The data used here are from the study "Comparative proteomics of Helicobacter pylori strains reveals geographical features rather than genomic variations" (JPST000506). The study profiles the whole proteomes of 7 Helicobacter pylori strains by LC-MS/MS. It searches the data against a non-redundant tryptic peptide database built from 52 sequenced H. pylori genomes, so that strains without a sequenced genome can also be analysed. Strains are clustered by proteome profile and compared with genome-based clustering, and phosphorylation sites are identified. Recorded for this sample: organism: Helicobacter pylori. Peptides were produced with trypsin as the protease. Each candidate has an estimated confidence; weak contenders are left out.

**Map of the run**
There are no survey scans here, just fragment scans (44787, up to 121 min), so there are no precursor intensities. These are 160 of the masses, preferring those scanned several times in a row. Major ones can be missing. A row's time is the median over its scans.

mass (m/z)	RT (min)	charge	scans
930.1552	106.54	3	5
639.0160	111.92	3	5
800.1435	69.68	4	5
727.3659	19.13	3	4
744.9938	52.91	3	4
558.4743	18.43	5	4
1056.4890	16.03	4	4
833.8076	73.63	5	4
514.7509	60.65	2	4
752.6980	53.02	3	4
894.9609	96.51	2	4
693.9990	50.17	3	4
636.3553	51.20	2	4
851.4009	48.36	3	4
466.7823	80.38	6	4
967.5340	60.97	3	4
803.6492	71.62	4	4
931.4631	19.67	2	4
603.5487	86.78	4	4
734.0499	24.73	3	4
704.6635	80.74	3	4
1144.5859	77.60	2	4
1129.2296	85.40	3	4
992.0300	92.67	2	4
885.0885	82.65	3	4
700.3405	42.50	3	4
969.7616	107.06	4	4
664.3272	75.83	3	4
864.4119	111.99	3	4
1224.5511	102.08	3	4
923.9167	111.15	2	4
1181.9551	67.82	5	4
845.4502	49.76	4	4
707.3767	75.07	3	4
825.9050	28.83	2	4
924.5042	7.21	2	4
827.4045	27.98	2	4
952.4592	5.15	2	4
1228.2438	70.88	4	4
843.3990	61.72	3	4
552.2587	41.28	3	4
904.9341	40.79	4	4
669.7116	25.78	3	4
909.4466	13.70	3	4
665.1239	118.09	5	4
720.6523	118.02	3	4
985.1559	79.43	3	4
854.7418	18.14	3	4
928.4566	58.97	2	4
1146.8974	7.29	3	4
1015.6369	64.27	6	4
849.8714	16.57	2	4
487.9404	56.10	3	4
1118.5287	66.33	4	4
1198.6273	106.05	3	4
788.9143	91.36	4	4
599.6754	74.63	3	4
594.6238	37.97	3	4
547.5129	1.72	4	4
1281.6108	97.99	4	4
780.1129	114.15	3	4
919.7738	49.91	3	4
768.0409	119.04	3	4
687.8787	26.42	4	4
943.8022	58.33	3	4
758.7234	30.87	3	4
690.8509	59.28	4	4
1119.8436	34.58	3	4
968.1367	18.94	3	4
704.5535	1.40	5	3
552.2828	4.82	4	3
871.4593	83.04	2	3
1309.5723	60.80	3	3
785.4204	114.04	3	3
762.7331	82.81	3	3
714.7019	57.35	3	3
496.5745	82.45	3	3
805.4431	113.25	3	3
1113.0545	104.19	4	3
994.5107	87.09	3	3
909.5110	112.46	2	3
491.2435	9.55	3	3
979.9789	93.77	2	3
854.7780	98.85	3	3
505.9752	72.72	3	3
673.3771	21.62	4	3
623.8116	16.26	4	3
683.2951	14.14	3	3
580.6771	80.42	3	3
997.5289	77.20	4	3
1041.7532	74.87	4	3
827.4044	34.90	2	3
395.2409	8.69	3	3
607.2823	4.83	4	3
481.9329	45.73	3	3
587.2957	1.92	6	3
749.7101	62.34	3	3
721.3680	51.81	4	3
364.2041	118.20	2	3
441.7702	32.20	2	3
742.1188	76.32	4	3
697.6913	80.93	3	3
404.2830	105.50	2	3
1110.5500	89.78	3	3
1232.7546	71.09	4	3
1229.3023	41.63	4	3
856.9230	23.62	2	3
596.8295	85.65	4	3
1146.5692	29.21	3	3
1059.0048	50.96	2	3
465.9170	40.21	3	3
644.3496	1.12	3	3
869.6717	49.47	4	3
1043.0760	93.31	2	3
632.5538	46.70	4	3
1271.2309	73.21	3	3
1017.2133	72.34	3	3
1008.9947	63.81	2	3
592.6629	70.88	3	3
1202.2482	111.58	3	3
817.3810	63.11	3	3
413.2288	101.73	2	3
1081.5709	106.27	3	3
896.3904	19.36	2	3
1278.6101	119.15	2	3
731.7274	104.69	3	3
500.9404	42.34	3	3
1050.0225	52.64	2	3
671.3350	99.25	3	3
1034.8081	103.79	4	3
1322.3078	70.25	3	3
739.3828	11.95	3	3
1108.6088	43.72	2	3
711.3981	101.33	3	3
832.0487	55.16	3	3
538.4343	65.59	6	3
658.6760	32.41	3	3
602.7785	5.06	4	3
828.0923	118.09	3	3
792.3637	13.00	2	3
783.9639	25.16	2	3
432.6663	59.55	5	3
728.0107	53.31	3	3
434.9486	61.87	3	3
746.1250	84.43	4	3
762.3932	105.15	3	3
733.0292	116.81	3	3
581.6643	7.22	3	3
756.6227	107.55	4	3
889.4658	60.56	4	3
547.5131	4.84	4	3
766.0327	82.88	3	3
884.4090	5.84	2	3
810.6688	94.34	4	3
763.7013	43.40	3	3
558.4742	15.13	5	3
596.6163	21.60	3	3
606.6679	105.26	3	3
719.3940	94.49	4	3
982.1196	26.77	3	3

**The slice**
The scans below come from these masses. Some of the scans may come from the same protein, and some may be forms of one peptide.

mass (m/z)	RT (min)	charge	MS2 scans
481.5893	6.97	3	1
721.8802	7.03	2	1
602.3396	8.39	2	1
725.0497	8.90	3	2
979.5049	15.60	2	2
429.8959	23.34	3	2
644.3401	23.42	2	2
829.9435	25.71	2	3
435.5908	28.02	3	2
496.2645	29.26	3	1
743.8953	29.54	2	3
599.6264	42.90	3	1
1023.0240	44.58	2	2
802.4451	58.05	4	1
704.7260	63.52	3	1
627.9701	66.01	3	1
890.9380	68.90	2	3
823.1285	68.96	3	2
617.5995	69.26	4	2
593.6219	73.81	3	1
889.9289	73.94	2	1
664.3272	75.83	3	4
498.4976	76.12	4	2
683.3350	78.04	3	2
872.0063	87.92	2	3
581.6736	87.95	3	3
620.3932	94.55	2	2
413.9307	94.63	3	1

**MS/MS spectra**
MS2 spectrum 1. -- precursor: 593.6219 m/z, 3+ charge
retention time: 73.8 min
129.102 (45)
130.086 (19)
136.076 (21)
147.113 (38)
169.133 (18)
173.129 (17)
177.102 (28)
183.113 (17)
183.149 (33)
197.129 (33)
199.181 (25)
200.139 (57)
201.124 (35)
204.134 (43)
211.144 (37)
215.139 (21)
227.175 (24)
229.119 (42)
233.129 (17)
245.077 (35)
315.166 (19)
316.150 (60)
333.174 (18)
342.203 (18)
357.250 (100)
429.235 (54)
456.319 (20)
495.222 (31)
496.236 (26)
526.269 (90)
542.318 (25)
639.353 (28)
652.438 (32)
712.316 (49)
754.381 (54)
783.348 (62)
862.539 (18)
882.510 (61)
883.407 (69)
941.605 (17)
Fragment annotation: 147.113 (y1 +K), 204.134 (y2 +G), 333.174 (y3 +E), 496.236 (y4 +Y), 712.316 (y6 +SE), 783.348 (y7 +A), 526.269 (b5), 639.353 (b6 +I), 754.381 (b7 +D), 129.102 (y1-H2O), 130.086 (y1-NH3), 315.166 (y3-H2O), 316.150 (y3-NH3), 197.129 (b2-CH4SO), 233.129 (a2), 183.113 (internal-LS[-18.0106]), 201.124 (internal-ID-CO), 229.119 (internal-ID), 245.077 (internal-DE), 136.076 (Imm-Y)
Peptide matches:
#1 M[+15.9949]LS[-18.0106]PVIDELASEYEGK (medium)
#2 M[+15.9949]LSPVID[-18.0106]ELASEYEGK (very low)
Positional isomers that this scan does not fully resolve.

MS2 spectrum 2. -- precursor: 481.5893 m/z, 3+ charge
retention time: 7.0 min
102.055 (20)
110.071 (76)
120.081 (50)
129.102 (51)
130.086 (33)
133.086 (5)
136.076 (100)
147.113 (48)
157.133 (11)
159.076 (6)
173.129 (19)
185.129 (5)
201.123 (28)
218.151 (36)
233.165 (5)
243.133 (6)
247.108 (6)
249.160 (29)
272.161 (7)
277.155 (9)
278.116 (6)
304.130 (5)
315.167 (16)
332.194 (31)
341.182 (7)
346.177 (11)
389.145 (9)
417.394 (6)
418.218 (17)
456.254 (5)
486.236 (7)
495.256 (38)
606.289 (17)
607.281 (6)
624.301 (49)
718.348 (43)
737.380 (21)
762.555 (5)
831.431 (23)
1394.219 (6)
Fragment annotation: 147.113 (y1 +K), 218.151 (y2 +A), 332.194 (y3 +N), 495.256 (y4 +Y), 624.301 (y5 +E), 737.380 (y6 +L), 277.155 (b2 +YL), 129.102 (y1-H2O), 130.086 (y1-NH3), 201.123 (y2-NH3), 315.167 (y3-NH3), 606.289 (y5-H2O), 607.281 (y5-NH3), 346.177 (b3-H2O), 249.160 (a2), 157.133 (internal-LA-CO), 159.076 (internal-AS), 185.129 (internal-LA), 243.133 (internal-LE), 272.161 (internal-SLA), 278.116 (internal-YN), 102.055 (Imm-E), 136.076 (Imm-Y)
Peptide matches:
#1 YLSLASALEYNAK (high)

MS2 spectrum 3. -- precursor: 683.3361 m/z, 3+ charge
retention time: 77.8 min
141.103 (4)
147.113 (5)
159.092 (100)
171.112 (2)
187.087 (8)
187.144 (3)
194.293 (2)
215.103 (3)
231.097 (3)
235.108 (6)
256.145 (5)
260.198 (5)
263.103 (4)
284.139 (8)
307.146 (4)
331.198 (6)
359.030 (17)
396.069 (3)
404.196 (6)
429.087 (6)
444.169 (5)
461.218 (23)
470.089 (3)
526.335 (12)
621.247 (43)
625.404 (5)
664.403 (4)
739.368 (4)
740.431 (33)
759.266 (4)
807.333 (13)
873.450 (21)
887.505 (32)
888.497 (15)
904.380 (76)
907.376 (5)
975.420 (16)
Fragment annotation: 147.113 (y1 +K), 307.146 (y2 +C[+57.0215]), 404.196 (y3 +P), 461.218 (y4 +G), 621.247 (y5 +C[+57.0215]), 807.333 (y6 +W), 904.380 (y7 +P), 975.420 (y8 +A), 526.335 (b5), 625.404 (b6 +V), 740.431 (b7 +D), 887.505 (b8 +F), 171.112 (internal-VA), 215.103 (internal-VD), 235.108 (internal-DF-CO), 256.145 (internal-PW-CO), 263.103 (internal-DF), 284.139 (internal-PW), 444.169 (internal-PWC[+57.0215]), 159.092 (Imm-W)
Peptide matches:
#1 [+57.0215]-KGVALVDFWAPWC[+57.0215]GPC[+57.0215]K (medium)

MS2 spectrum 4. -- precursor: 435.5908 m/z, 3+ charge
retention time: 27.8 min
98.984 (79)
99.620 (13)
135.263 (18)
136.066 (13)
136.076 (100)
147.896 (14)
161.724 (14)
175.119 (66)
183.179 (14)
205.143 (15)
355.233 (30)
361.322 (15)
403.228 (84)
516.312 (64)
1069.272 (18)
Fragment annotation: 175.119 (y1 +R), 403.228 (y3 +VE), 516.312 (y4 +L), 355.233 (b3 +LLQ), 136.076 (Imm-Y)
Peptide matches:
#1 LLQIASYLVER (fairly high)

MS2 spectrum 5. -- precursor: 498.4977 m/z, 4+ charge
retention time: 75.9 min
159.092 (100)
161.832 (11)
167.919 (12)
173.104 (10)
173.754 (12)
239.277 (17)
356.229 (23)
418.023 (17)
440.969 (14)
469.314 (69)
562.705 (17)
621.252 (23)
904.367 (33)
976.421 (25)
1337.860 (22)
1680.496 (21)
Fragment annotation: 621.252 (y5), 904.367 (y7 +PW), 356.229 (b4), 469.314 (b5 +L), 159.092 (Imm-W)
Peptide matches:
#1 KGVALVDFWAPWC[+57.0215]GPC[+57.0215]K (fairly high)

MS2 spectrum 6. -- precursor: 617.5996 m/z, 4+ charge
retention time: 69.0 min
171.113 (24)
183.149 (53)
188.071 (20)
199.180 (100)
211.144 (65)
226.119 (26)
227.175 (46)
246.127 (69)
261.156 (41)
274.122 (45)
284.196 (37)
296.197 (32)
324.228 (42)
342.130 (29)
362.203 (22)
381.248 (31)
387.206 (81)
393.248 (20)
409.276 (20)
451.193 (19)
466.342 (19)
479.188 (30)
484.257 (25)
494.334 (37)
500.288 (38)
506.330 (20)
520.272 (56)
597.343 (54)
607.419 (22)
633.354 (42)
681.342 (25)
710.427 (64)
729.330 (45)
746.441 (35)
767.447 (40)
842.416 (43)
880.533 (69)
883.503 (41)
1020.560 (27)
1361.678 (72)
Fragment annotation: 261.156 (y2 +NK), 362.203 (y3 +T), 520.272 (y5 +SA), 633.354 (y6 +I), 746.441 (y7 +I), 883.503 (y8 +H), 1020.560 (y9 +H), 1361.678 (y12 +PED), 681.342 (y12 2+), 227.175 (b2 +IL), 387.206 (b3 +C[+57.0215]), 500.288 (b4 +L), 597.343 (b5 +P), 710.427 (b6 +L), 880.533 (b8 +IG), 199.180 (a2), 171.113 (internal-IG), 183.149 (internal-LP-CO), 211.144 (internal-LP), 246.127 (internal-LC[+57.0215]-CO), 274.122 (internal-LC[+57.0215]), 284.196 (internal-LIG), 324.228 (internal-LPL), 342.130 (internal-PED), 381.248 (internal-PLIG), 479.188 (internal-PEDH), 484.257 (internal-LC[+57.0215]LP), 494.334 (internal-PLIGI), 607.419 (internal-PLIGII), 729.330 (internal-PEDHHI)
Peptide matches:
#1 ILC[+57.0215]LPLIGIIPEDHHIISATNK (high)

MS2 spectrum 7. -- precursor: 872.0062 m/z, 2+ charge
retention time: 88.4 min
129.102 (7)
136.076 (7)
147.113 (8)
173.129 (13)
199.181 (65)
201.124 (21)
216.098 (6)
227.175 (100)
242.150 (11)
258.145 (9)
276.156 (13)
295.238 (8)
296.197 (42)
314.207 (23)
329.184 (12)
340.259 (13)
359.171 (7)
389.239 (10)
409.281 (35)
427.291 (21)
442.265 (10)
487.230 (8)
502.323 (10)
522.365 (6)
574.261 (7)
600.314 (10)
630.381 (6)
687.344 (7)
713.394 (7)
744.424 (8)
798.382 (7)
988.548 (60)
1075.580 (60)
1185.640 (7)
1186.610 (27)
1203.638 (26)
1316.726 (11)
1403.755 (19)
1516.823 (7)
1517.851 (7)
Fragment annotation: 147.113 (y1 +K), 276.156 (y2 +E), 389.239 (y3 +I), 502.323 (y4 +L), 630.381 (y5 +Q), 744.424 (y6 +N), 988.548 (y8 +PF), 1075.580 (y9 +S), 1203.638 (y10 +Q), 1316.726 (y11 +L), 1403.755 (y12 +S), 227.175 (b2 +IL), 340.259 (b3 +L), 427.291 (b4 +S), 129.102 (y1-H2O), 258.145 (y2-H2O), 1186.610 (y10-NH3), 409.281 (b4-H2O), 522.365 (b5-H2O), 199.181 (a2), 173.129 (internal-LS-CO), 201.124 (internal-LS), 216.098 (internal-QS), 242.150 (internal-LQ), 296.197 (internal-LLS-H2O), 314.207 (internal-LLS), 329.184 (internal-SLQ), 359.171 (internal-PFN), 442.265 (internal-LSLQ), 487.230 (internal-PFNQ), 600.314 (internal-PFNQL), 713.394 (internal-PFNQLI)
Peptide matches:
#1 ILLSLQSPFNQLIEK (high)

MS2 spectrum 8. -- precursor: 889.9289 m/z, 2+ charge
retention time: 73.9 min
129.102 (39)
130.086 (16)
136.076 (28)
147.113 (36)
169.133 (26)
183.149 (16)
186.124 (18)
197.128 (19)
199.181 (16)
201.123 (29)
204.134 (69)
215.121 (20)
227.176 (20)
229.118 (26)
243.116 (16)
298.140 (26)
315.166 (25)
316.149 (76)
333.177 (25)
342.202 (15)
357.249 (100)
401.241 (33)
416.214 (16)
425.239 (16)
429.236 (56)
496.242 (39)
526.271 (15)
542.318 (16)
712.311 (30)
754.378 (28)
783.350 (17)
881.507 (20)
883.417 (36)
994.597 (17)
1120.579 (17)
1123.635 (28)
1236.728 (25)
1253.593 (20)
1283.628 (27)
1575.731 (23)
Fragment annotation: 147.113 (y1 +K), 204.134 (y2 +G), 333.177 (y3 +E), 496.242 (y4 +Y), 712.311 (y6 +SE), 783.350 (y7 +A), 1253.593 (y11), 526.271 (b5), 754.378 (b7 +ID), 883.417 (b8 +E), 1283.628 (b12), 1575.731 (b14 +YE), 129.102 (y1-H2O), 130.086 (y1-NH3), 186.124 (y2-H2O), 315.166 (y3-H2O), 316.149 (y3-NH3), 197.128 (b2-CH4SO), 243.116 (b2-H2O), 201.123 (internal-ID-CO), 229.118 (internal-ID), 425.239 (internal-PVID), 136.076 (Imm-Y)
Peptide matches:
#1 M[+15.9949]LS[-18.0106]PVIDELASEYEGK (low)

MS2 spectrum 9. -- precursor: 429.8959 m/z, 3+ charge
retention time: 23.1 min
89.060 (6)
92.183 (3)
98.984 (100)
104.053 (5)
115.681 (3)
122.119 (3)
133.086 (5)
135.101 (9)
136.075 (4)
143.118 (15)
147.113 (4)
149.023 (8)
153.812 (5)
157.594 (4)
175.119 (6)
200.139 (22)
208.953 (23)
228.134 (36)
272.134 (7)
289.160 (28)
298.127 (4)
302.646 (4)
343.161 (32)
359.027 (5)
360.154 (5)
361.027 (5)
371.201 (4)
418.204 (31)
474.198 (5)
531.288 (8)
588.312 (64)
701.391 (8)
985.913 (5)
Fragment annotation: 175.119 (y1 +R), 289.160 (y2 +N), 418.204 (y3 +E), 531.288 (y4 +L), 588.312 (y5 +G), 701.391 (y6 +L), 228.134 (b2 +NL), 343.161 (b3 +D), 474.198 (b4 +M), 272.134 (y2-NH3), 200.139 (a2), 104.053 (Imm-M)
Peptide matches:
#1 NLDMILGLENR (high)

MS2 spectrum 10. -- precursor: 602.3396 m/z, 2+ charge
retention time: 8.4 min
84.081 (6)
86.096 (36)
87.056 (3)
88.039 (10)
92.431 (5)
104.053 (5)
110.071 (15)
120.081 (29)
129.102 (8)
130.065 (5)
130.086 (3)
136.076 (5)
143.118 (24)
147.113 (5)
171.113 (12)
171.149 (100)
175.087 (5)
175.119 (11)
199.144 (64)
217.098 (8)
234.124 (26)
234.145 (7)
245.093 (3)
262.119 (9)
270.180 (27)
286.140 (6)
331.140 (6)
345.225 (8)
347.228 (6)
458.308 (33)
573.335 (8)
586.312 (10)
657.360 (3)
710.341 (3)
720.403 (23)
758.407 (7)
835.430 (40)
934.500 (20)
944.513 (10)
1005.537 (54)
Fragment annotation: 175.119 (y1 +R), 345.225 (y3 +GL), 458.308 (y4 +I), 573.335 (y5 +D), 720.403 (y6 +F), 835.430 (y7 +D), 934.500 (y8 +V), 1005.537 (y9 +A), 199.144 (b2 +VV), 270.180 (b3 +A), 171.149 (a2), 143.118 (internal-VA-CO), 171.113 (internal-VA), 286.140 (internal-AVD), 86.096 (Imm-L/I), 88.039 (Imm-D), 120.081 (Imm-F)
Peptide matches:
#1 VVAVDFDIGLR (high)

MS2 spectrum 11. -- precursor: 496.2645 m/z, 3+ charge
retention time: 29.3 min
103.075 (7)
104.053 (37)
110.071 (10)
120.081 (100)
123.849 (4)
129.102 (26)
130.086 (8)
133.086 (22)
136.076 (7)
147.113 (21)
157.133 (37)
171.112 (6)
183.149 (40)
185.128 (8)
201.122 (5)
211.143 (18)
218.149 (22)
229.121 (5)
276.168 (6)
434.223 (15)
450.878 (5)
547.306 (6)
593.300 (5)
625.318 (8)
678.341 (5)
Fragment annotation: 147.113 (y1 +K), 218.149 (y2 +A), 434.223 (y4 +TD), 547.306 (y5 +L), 678.341 (y6 +M), 185.128 (b2 +AI), 129.102 (y1-H2O), 130.086 (y1-NH3), 201.122 (y2-NH3), 157.133 (a2), 625.318 (internal-PILDGE), 104.053 (Imm-M)
Peptide matches:
#1 AIPILDGEMLTDAK (fairly high)

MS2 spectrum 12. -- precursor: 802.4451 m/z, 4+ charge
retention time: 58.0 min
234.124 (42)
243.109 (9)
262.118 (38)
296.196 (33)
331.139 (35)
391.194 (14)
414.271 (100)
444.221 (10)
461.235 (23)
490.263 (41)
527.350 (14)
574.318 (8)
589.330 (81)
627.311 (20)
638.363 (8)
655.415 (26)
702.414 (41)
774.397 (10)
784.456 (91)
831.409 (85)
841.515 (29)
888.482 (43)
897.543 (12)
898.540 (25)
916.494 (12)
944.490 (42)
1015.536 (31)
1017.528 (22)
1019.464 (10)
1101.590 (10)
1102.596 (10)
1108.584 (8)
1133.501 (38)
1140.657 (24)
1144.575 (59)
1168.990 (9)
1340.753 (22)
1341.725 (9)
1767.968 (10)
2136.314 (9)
Fragment annotation: 414.271 (y4), 527.350 (y5 +L), 655.415 (y6 +Q), 841.515 (y8 +SV), 1340.753 (y12), 627.311 (b5), 774.397 (b6 +F), 831.409 (b7 +G), 944.490 (b8 +L), 1015.536 (b9 +A), 1144.575 (b10 +E), 916.494 (a8), 296.196 (internal-PVV)
Peptide matches:
#1 NRLDQFGLAEPVVIQQGKEEISVQLPGIK picked at isotope +1 (fairly high)

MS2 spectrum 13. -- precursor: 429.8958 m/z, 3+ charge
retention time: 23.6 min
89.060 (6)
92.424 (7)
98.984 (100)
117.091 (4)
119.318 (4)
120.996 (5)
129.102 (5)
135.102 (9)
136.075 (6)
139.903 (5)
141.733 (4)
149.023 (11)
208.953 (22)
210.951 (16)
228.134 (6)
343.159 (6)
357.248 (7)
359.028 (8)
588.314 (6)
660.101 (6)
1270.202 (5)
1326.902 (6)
The same precursor as scan 9. The peaks in common include that scan's b2, b3 and y5.
Fragment annotation: 588.314 (y5), 228.134 (b2 +NL), 343.159 (b3 +D)
Peptide matches:
#1 NLDMILGLENR (fairly high)

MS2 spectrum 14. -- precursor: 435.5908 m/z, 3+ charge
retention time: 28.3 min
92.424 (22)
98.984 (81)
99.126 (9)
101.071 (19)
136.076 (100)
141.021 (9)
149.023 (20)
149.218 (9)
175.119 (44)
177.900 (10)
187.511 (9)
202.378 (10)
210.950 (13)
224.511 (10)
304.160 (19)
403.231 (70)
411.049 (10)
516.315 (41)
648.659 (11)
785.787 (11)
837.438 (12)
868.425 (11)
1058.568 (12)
The same precursor as scan 4. Recurring here: scan 4's y1, y3 and y4.
Fragment annotation: 175.119 (y1 +R), 304.160 (y2 +E), 403.231 (y3 +V), 516.315 (y4 +L), 837.438 (y7 +ASY), 101.071 (Imm-Q), 136.076 (Imm-Y)
Peptide matches:
#1 LLQIASYLVER (high)

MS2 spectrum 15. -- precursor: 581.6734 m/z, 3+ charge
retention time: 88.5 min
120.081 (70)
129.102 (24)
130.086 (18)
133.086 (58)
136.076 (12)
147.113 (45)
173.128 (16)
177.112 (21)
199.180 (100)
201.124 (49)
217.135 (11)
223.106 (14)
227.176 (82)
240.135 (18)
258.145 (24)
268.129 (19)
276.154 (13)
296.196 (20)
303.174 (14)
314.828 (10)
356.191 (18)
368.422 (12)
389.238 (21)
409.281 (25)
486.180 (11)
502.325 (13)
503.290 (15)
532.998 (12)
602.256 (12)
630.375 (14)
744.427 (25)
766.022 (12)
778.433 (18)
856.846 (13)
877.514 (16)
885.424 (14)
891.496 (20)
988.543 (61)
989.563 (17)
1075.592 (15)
Same neutral mass as scan 7, at another charge and at about the same time. The peaks in common include scan 7's y1, y2, y3, y4, y5, y6, y8 and y9.
Fragment annotation: 147.113 (y1 +K), 276.154 (y2 +E), 389.238 (y3 +I), 502.325 (y4 +L), 630.375 (y5 +Q), 744.427 (y6 +N), 891.496 (y7 +F), 988.543 (y8 +P), 1075.592 (y9 +S), 227.176 (b2 +IL), 129.102 (y1-H2O), 130.086 (y1-NH3), 258.145 (y2-H2O), 409.281 (b4-H2O), 199.180 (a2), 173.128 (internal-LS-CO), 201.124 (internal-LS), 356.191 (internal-NQL), 120.081 (Imm-F)
Peptide matches:
#1 ILLSLQSPFNQLIEK (high)

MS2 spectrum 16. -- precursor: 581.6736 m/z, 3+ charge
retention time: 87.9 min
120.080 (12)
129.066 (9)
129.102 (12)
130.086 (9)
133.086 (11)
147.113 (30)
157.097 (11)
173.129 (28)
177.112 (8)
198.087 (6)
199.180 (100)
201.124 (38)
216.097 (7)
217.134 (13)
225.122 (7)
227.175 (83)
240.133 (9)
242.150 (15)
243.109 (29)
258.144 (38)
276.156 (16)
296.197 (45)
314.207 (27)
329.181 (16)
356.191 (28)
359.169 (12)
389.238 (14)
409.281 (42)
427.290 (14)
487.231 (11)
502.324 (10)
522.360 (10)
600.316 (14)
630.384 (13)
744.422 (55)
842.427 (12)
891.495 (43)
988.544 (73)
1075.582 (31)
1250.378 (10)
The same precursor as scan 15. The peaks in common include that scan's y2, y3, y4, y5, y6, y7, y8 and y9.
Fragment annotation: 147.113 (y1 +K), 276.156 (y2 +E), 389.238 (y3 +I), 502.324 (y4 +L), 630.384 (y5 +Q), 744.422 (y6 +N), 891.495 (y7 +F), 988.544 (y8 +P), 1075.582 (y9 +S), 227.175 (b2 +IL), 427.290 (b4 +LS), 129.102 (y1-H2O), 130.086 (y1-NH3), 258.144 (y2-H2O), 409.281 (b4-H2O), 522.360 (b5-H2O), 199.180 (a2), 173.129 (internal-LS-CO), 198.087 (internal-QS-H2O), 201.124 (internal-LS), 216.097 (internal-QS), 242.150 (internal-LQ), 243.109 (internal-NQ), 296.197 (internal-LLS-H2O), 314.207 (internal-LLS), 329.181 (internal-SLQ), 356.191 (internal-NQL), 359.169 (internal-PFN), 487.231 (internal-PFNQ), 600.316 (internal-PFNQL), 120.080 (Imm-F)
Peptide matches:
#1 ILLSLQSPFNQLIEK (fairly high)

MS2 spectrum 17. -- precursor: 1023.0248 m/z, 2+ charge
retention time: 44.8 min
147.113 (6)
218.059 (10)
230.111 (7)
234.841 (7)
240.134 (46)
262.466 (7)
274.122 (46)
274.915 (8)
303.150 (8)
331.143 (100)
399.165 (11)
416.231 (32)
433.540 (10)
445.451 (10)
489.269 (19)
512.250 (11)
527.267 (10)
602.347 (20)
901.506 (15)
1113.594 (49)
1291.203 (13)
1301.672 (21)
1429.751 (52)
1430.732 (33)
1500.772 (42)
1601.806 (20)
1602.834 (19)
Fragment annotation: 147.113 (y1 +K), 489.269 (y4 +ENV), 602.347 (y5 +I), 901.506 (y7 +WI), 1113.594 (y9 +PD), 1301.672 (y11 +ST), 1429.751 (y13 +GA), 1500.772 (y14 +A), 1601.806 (y15 +T), 274.122 (b2 +LC[+57.0215]), 331.143 (b3 +G), 527.267 (b5-H2O), 303.150 (a3), 218.059 (internal-C[+57.0215]G), 230.111 (internal-TAG), 399.165 (internal-PDW), 512.250 (internal-PDWI)
Peptide matches:
#1 LC[+57.0215]GITAGASTPDWIIENVK (high)

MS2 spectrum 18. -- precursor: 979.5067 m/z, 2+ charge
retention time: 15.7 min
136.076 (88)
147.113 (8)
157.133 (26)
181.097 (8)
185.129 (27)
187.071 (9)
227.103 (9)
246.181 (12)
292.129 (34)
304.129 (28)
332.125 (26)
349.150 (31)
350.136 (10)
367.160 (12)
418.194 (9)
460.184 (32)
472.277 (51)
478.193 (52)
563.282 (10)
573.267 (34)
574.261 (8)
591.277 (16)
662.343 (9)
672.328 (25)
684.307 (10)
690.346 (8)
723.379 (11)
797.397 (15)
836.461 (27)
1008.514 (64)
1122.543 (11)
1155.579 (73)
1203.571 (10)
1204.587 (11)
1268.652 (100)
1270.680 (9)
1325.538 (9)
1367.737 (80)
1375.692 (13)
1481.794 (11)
Fragment annotation: 147.113 (y1 +K), 246.181 (y2 +V), 472.277 (y4 +PE), 723.379 (y6 +NH), 836.461 (y7 +I), 1008.514 (y9 +GD), 1155.579 (y10 +F), 1367.737 (y12 +VL), 187.071 (b2 +EG), 350.136 (b3 +Y), 478.193 (b4 +Q), 591.277 (b5 +I), 690.346 (b6 +V), 1122.543 (b10), 332.125 (b3-H2O), 460.184 (b4-H2O), 573.267 (b5-H2O), 563.282 (a5), 227.103 (internal-PE), 292.129 (internal-YQ), 349.150 (internal-GYQ), 136.076 (Imm-Y)
Peptide matches:
#1 EGYQIVLFGDINHPEVK (high)

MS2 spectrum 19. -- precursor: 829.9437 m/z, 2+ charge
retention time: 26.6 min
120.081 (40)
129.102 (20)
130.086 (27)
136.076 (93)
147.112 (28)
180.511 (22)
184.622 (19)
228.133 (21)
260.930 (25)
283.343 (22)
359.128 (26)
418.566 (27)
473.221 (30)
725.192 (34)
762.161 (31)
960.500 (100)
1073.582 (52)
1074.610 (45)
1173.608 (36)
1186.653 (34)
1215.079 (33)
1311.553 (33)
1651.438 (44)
Fragment annotation: 147.112 (y1 +K), 960.500 (y9), 1073.582 (y10 +L), 1186.653 (y11 +L), 228.133 (b3 +GGL), 473.221 (b5 +NM), 129.102 (y1-H2O), 130.086 (y1-NH3)
Peptide matches:
#1 GGLNMLLGVQTDEALK (fairly high)

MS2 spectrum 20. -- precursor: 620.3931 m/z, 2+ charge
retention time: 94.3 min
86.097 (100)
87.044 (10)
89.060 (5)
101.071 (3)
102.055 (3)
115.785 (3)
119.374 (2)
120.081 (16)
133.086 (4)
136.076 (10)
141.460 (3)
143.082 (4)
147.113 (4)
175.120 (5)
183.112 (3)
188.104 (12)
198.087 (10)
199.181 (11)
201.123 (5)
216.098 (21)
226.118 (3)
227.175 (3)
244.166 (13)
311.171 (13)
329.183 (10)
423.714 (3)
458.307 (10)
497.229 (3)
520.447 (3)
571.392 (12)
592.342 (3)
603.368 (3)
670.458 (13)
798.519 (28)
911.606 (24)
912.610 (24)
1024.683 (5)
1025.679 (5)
Fragment annotation: 175.120 (y1 +R), 458.307 (y4 +GII), 571.392 (y5 +I), 670.458 (y6 +V), 798.519 (y7 +Q), 911.606 (y8 +L), 1024.683 (y9 +I), 216.098 (b2 +NT), 329.183 (b3 +I), 198.087 (b2-H2O), 311.171 (b3-H2O), 188.104 (a2), 199.181 (internal-IL-CO), 227.175 (internal-IL), 86.097 (Imm-L/I), 101.071 (Imm-Q), 912.610 (y8 M+1), 1025.679 (y9 M+1)
Peptide matches:
#1 NTILQVIGIIR (high)

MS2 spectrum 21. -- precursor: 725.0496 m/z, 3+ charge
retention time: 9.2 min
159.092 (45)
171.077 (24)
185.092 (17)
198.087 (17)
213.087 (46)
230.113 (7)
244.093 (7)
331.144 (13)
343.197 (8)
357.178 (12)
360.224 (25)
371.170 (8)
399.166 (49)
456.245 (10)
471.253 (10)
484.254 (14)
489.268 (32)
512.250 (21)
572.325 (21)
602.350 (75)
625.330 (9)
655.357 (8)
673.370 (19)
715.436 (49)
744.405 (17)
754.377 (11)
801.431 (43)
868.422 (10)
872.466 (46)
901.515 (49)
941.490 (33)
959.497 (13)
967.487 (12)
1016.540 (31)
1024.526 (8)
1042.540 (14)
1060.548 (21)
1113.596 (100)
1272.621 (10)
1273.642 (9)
Compared with scan 17, this peptide measures about 128.09 Da heavier. The peaks in common include that scan's y4, y5, y7 and y9.
Fragment annotation: 360.224 (y3 +NVK), 489.268 (y4 +E), 602.350 (y5 +I), 715.436 (y6 +I), 901.515 (y7 +W), 1016.540 (y8 +D), 1113.596 (y9 +P), 572.325 (b5), 673.370 (b6 +T), 744.405 (b7 +A), 801.431 (b8 +G), 872.466 (b9 +A), 959.497 (b10 +S), 1060.548 (b11 +T), 1272.621 (b13 +PD), 343.197 (y3-NH3), 471.253 (y4-H2O), 655.357 (b6-H2O), 941.490 (b10-H2O), 1042.540 (b11-H2O), 185.092 (internal-PD-CO), 213.087 (internal-PD), 230.113 (internal-TAG), 244.093 (internal-EN), 331.144 (internal-LC[+57.0215]G), 357.178 (internal-IEN), 399.166 (internal-PDW), 456.245 (internal-IENV), 512.250 (internal-PDWI), 754.377 (internal-PDWIIE), 159.092 (Imm-W)
Peptide matches:
#1 KLC[+57.0215]GITAGASTPDWIIENVK (high)

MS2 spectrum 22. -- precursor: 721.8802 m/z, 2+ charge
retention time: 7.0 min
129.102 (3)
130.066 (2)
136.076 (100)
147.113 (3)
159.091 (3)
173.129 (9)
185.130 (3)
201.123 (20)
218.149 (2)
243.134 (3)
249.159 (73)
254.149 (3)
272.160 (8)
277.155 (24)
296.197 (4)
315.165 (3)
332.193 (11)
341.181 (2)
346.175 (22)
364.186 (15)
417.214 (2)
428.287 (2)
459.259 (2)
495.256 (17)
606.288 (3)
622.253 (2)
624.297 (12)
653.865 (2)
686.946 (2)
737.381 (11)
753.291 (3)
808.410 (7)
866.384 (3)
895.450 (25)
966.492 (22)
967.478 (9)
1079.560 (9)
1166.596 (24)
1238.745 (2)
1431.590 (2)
Same neutral mass as scan 2, in a different charge state and at about the same time. Shared peaks include that scan's b2, y1, y2, y3, y4, y5 and y6.
Fragment annotation: 147.113 (y1 +K), 218.149 (y2 +A), 332.193 (y3 +N), 495.256 (y4 +Y), 624.297 (y5 +E), 737.381 (y6 +L), 808.410 (y7 +A), 895.450 (y8 +S), 966.492 (y9 +A), 1079.560 (y10 +L), 1166.596 (y11 +S), 277.155 (b2 +YL), 364.186 (b3 +S), 129.102 (y1-H2O), 201.123 (y2-NH3), 315.165 (y3-NH3), 606.288 (y5-H2O), 346.175 (b3-H2O), 459.259 (b4-H2O), 249.159 (a2), 185.130 (internal-LA), 243.134 (internal-LE), 254.149 (internal-SLA-H2O), 272.160 (internal-SLA), 136.076 (Imm-Y)
Peptide matches:
#1 YLSLASALEYNAK (high)

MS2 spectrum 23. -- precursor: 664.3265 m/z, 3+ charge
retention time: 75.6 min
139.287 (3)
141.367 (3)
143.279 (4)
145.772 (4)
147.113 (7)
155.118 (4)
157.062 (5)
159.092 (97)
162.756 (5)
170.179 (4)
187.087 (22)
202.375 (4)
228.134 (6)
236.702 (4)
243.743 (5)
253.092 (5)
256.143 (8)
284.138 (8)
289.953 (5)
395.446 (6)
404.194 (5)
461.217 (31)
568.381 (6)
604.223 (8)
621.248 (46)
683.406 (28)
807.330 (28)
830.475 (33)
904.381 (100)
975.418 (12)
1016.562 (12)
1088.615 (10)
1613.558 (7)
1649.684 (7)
Fragment annotation: 147.113 (y1 +K), 404.194 (y3 +PC[+57.0215]), 461.217 (y4 +G), 621.248 (y5 +C[+57.0215]), 807.330 (y6 +W), 904.381 (y7 +P), 975.418 (y8 +A), 568.381 (b6), 683.406 (b7 +D), 830.475 (b8 +F), 1016.562 (b9 +W), 604.223 (y5-NH3), 228.134 (internal-GVA), 256.143 (internal-PW-CO), 284.138 (internal-PW), 159.092 (Imm-W)
Peptide matches:
#1 KGVALVDFWAPWC[+57.0215]GPC[+57.0215]K (high)

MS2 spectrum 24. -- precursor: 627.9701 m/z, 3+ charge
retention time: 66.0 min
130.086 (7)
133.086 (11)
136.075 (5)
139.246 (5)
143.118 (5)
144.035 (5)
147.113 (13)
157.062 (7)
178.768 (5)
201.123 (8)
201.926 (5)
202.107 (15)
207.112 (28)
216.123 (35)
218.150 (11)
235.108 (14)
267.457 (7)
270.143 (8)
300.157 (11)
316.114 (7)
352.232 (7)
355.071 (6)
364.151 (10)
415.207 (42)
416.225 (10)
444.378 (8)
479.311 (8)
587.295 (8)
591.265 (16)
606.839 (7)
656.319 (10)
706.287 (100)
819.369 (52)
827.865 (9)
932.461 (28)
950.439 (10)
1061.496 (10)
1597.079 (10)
Fragment annotation: 147.113 (y1 +K), 218.150 (y2 +A), 591.265 (y5 +EDE), 706.287 (y6 +D), 819.369 (y7 +L), 932.461 (y8 +L), 1061.496 (y9 +E), 587.295 (b6), 950.439 (b9 +SFE), 130.086 (y1-NH3), 201.123 (y2-NH3), 157.062 (b2-H2O), 270.143 (b3-H2O), 656.319 (b7-H2O), 207.112 (internal-SF-CO), 235.108 (internal-SF), 300.157 (internal-LEG), 316.114 (internal-DEA), 364.151 (internal-SFE)
Peptide matches:
#1 SSLEGISFELLDEDEAK (high)

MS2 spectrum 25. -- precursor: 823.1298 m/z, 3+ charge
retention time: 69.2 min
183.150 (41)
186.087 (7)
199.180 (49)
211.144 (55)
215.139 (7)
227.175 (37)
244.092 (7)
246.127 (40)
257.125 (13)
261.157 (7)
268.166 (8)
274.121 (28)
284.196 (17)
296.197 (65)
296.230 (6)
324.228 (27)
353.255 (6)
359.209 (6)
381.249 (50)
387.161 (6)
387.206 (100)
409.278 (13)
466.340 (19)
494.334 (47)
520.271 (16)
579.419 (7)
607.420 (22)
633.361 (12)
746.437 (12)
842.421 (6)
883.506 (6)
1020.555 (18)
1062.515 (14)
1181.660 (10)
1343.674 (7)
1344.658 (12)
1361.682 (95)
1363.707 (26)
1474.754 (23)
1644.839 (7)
Same neutral mass as scan 6, in a different charge state and at about the same time. Shared peaks include scan 6's b3, y2, y5, y6, y7, y8, y9 and y12.
Fragment annotation: 261.157 (y2 +NK), 520.271 (y5 +SAT), 633.361 (y6 +I), 746.437 (y7 +I), 883.506 (y8 +H), 1020.555 (y9 +H), 1361.682 (y12 +PED), 1474.754 (y13 +I), 1644.839 (y15 +GI), 227.175 (b2 +IL), 387.206 (b3 +C[+57.0215]), 1343.674 (y12-H2O), 1344.658 (y12-NH3), 199.180 (a2), 359.209 (a3), 183.150 (internal-LP-CO), 211.144 (internal-LP), 246.127 (internal-LC[+57.0215]-CO), 274.121 (internal-LC[+57.0215]), 284.196 (internal-LIG), 324.228 (internal-LPL), 381.249 (internal-PLIG), 494.334 (internal-PLIGI), 607.420 (internal-PLIGII)
Peptide matches:
#1 ILC[+57.0215]LPLIGIIPEDHHIISATNK (high)

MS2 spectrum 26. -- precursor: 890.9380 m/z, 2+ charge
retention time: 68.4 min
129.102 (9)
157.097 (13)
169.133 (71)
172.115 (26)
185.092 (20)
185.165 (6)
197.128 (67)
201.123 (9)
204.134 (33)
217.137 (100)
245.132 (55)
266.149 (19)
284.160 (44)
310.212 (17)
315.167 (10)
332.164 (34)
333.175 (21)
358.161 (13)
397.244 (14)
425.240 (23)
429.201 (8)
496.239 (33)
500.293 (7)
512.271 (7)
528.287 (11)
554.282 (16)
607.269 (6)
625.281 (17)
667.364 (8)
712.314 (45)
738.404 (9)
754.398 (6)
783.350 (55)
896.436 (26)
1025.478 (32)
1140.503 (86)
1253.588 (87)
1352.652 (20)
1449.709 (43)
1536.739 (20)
Fragment annotation: 204.134 (y2 +GK), 333.175 (y3 +E), 496.239 (y4 +Y), 625.281 (y5 +E), 712.314 (y6 +S), 783.350 (y7 +A), 896.436 (y8 +L), 1025.478 (y9 +E), 1140.503 (y10 +D), 1253.588 (y11 +I), 1352.652 (y12 +V), 1449.709 (y13 +P), 1536.739 (y14 +S), 245.132 (b2 +ML), 332.164 (b3 +S), 528.287 (b5 +PV), 129.102 (y1-H2O), 315.167 (y3-H2O), 607.269 (y5-H2O), 217.137 (a2), 500.293 (a5), 157.097 (internal-SP-CO), 169.133 (internal-PV-CO), 185.092 (internal-SP), 197.128 (internal-PV), 201.123 (internal-LS), 266.149 (internal-SPV-H2O), 284.160 (internal-SPV), 310.212 (internal-PVI), 358.161 (internal-IDE), 397.244 (internal-LSPV), 425.240 (internal-PVID), 429.201 (internal-DELA), 554.282 (internal-PVIDE), 667.364 (internal-PVIDEL)
Peptide matches:
#1 MLSPVIDELASEYEGK (high)

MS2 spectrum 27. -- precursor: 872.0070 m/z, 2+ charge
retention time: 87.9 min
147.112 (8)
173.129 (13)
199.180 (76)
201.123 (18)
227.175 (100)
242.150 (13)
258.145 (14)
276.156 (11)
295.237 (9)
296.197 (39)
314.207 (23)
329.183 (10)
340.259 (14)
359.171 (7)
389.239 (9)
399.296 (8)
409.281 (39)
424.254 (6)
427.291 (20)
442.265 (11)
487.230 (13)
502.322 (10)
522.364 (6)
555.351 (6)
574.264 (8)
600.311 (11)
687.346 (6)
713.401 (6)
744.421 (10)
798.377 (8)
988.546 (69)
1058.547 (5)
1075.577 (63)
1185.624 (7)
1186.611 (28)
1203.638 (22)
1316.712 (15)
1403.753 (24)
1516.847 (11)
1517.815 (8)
The same neutral mass as scan 16, at another charge and at about the same time. The peaks in common include scan 16's b4, y1, y2, y3, y4, y6, y8 and y9.
Fragment annotation: 147.112 (y1 +K), 276.156 (y2 +E), 389.239 (y3 +I), 502.322 (y4 +L), 744.421 (y6 +NQ), 988.546 (y8 +PF), 1075.577 (y9 +S), 1203.638 (y10 +Q), 1316.712 (y11 +L), 1403.753 (y12 +S), 1516.847 (y13 +L), 227.175 (b2 +IL), 340.259 (b3 +L), 427.291 (b4 +S), 258.145 (y2-H2O), 1058.547 (y9-NH3), 1185.624 (y10-H2O), 1186.611 (y10-NH3), 409.281 (b4-H2O), 522.364 (b5-H2O), 199.180 (a2), 399.296 (a4), 173.129 (internal-LS-CO), 201.123 (internal-LS), 242.150 (internal-LQ), 296.197 (internal-LLS-H2O), 314.207 (internal-LLS), 329.183 (internal-SLQ), 359.171 (internal-PFN), 442.265 (internal-LSLQ), 487.230 (internal-PFNQ), 600.311 (internal-PFNQL), 713.401 (internal-PFNQLI)
Peptide matches:
#1 ILLSLQSPFNQLIEK (high)

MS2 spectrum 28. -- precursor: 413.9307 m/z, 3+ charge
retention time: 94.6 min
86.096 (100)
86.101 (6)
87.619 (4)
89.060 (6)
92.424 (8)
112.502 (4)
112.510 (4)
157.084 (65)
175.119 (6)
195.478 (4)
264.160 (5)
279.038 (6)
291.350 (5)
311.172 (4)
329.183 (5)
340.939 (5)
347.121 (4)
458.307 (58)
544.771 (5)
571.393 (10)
Same neutral mass as scan 20, at another charge and at about the same time. Recurring here: scan 20's b3, y1, y4 and y5.
Fragment annotation: 175.119 (y1 +R), 458.307 (y4 +GII), 571.393 (y5 +I), 329.183 (b3 +NTI), 311.172 (b3-H2O), 86.096 (Imm-L/I)
Peptide matches:
#1 NTILQVIGIIR (fairly high)

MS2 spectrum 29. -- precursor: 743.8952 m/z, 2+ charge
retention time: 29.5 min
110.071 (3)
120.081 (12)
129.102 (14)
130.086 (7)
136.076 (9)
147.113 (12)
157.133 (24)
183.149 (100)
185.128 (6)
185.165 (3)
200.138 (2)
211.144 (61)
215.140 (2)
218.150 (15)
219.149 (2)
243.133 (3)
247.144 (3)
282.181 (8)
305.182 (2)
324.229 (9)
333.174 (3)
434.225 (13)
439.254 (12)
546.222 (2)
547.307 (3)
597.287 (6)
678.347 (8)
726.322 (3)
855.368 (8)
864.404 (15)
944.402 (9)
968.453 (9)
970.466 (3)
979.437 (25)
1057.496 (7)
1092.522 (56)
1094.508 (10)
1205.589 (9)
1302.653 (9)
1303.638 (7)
Same neutral mass as scan 11, in a different charge state and at about the same time. Shared peaks include that scan's b2, y1, y2, y4, y5 and y6.
Fragment annotation: 147.113 (y1 +K), 218.150 (y2 +A), 333.174 (y3 +D), 434.225 (y4 +T), 547.307 (y5 +L), 678.347 (y6 +M), 864.404 (y8 +GE), 979.437 (y9 +D), 1092.522 (y10 +L), 1205.589 (y11 +I), 1302.653 (y12 +P), 185.128 (b2 +AI), 282.181 (b3 +P), 129.102 (y1-H2O), 130.086 (y1-NH3), 200.138 (y2-H2O), 157.133 (a2), 183.149 (internal-IP-CO), 211.144 (internal-IP), 215.140 (internal-LT), 324.229 (internal-IPI), 439.254 (internal-PILD)
Peptide matches:
#1 AIPILDGEMLTDAK (high)

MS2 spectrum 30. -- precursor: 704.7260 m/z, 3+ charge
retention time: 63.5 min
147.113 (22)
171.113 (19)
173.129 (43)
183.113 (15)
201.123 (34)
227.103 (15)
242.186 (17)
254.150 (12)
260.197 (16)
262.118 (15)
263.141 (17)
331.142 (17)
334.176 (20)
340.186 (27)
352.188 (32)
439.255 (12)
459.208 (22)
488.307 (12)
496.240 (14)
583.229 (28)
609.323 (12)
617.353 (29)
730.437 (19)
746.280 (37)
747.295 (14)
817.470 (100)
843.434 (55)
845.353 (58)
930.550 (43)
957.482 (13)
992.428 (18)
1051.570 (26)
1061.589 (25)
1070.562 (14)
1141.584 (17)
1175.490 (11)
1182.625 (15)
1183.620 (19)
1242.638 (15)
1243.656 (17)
Fragment annotation: 147.113 (y1 +K), 260.197 (y2 +L), 488.307 (y4 +EV), 617.353 (y5 +E), 730.437 (y6 +I), 817.470 (y7 +S), 930.550 (y8 +I), 1061.589 (y9 +M), 242.186 (b2 +LK), 1051.570 (b10), 1182.625 (b11 +M), 340.186 (internal-PEL), 439.255 (internal-PELV), 459.208 (internal-SIEE), 1183.620 (b11 M+1)
Peptide matches:
#1 LKPELVANGEMISIEEVLK (high)

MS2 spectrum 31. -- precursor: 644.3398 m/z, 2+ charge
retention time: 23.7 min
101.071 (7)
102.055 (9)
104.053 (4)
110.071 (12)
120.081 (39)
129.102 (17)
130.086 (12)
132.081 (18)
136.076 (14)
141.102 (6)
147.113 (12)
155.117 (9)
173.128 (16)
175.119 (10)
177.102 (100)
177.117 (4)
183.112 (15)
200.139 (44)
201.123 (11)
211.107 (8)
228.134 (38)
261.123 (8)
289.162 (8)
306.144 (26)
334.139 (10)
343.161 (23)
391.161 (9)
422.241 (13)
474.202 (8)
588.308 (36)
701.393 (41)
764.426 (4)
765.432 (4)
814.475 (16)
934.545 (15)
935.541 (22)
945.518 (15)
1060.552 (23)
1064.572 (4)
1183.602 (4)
The same neutral mass as scan 13, at another charge and at about the same time. Recurring here: that scan's b2, b3 and y5.
Fragment annotation: 175.119 (y1 +R), 289.162 (y2 +N), 588.308 (y5 +GLE), 701.393 (y6 +L), 814.475 (y7 +I), 945.518 (y8 +M), 1060.552 (y9 +D), 228.134 (b2 +NL), 343.161 (b3 +D), 474.202 (b4 +M), 211.107 (b2-NH3), 200.139 (a2), 102.055 (Imm-E), 104.053 (Imm-M)
Peptide matches:
#1 NLDMILGLENR (high)

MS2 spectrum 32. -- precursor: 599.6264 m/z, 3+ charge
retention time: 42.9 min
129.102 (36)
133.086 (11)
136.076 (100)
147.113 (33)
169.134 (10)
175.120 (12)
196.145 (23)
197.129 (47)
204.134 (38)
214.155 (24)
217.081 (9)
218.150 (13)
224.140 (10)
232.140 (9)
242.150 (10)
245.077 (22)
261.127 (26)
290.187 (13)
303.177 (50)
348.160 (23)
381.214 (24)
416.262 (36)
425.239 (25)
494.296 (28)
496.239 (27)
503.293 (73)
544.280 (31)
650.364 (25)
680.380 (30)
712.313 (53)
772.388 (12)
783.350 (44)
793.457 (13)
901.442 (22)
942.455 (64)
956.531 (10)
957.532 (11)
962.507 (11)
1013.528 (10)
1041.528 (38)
Compared with scan 26, the neutral mass is about 16.00 Da heavier. Recurring here: that scan's y2, y4, y6 and y7. Shifted by that mass: scan 26's b2 to 261.127, b3 to 348.160, b5 to 544.280.
Fragment annotation: 147.113 (y1 +K), 204.134 (y2 +G), 496.239 (y4 +YE), 712.313 (y6 +SE), 783.350 (y7 +A), 261.127 (b2 +M[+15.9949]L), 348.160 (b3 +S), 544.280 (b5 +PV), 772.388 (b7 +ID), 901.442 (b8 +E), 129.102 (y1-H2O), 197.129 (b2-CH4SO), 381.214 (b4-CH4SO), 425.239 (internal-PVID), 136.076 (Imm-Y)
Peptide matches:
#1 M[+15.9949]LSPVIDELASEYEGK (high)

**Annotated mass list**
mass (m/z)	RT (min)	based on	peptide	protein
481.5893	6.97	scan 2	YLSLASALEYNAK	secD
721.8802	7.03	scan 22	YLSLASALEYNAK	secD
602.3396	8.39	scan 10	VVAVDFDIGLR	minD
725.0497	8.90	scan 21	KLC[+57.0215]GITAGASTPDWIIENVK	ispH
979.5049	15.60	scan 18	EGYQIVLFGDINHPEVK	ispH
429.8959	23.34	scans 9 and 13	NLDMILGLENR	minD
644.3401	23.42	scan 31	NLDMILGLENR	minD
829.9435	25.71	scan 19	GGLNMLLGVQTDEALK	secD
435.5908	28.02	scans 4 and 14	LLQIASYLVER	ispH
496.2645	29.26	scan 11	AIPILDGEMLTDAK	secD
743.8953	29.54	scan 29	AIPILDGEMLTDAK	secD
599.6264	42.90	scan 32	M[+15.9949]LSPVIDELASEYEGK	trxA
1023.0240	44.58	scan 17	LC[+57.0215]GITAGASTPDWIIENVK	ispH
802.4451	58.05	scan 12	NRLDQFGLAEPVVIQQGKEEISVQLPGIK picked at isotope +1	secD
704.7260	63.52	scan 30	LKPELVANGEMISIEEVLK	minD
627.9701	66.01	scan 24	SSLEGISFELLDEDEAK	a variant or close relative of secD
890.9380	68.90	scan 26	MLSPVIDELASEYEGK	trxA
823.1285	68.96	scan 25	ILC[+57.0215]LPLIGIIPEDHHIISATNK	minD
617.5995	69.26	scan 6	ILC[+57.0215]LPLIGIIPEDHHIISATNK	minD
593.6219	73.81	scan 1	M[+15.9949]LS[-18.0106]PVIDELASEYEGK (site uncertain)	trxA
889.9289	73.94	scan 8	M[+15.9949]LS[-18.0106]PVIDELASEYEGK (uncertain)	trxA, if the peptide is right
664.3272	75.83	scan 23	KGVALVDFWAPWC[+57.0215]GPC[+57.0215]K	trxA
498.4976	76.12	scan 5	KGVALVDFWAPWC[+57.0215]GPC[+57.0215]K	trxA
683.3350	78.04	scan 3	[+57.0215]-KGVALVDFWAPWC[+57.0215]GPC[+57.0215]K (uncertain)	trxA, if the peptide is right
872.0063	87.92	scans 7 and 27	ILLSLQSPFNQLIEK	ureF
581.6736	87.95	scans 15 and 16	ILLSLQSPFNQLIEK	ureF
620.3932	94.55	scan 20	NTILQVIGIIR	secD
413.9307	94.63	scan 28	NTILQVIGIIR	secD

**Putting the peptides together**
- Scans 1, 5, 23, 26 and 32: 2 peptides of Thioredoxin (trxA, P66928). These scans cover residues 18-50 of its 106 residues. Scans 3 and 8 may belong here too.
- Scans 2, 11, 12, 19, 20, 22, 24, 28 and 29: 6 peptides of Protein translocase subunit SecD (secD, O26074) or of its close relatives.
- Scans 4, 14, 17, 18 and 21: 4 peptides of 4-hydroxy-3-methylbut-2-enyl diphosphate reductase (ispH, P65185). These scans cover residues 108-124, 165-175 and 249-268 of its 274 residues.
- Scans 6, 9, 10, 13, 25, 30 and 31: 4 peptides of Septum site-determining protein MinD (minD, O25098). These scans cover residues 34-55 and 181-221 of its 268 residues.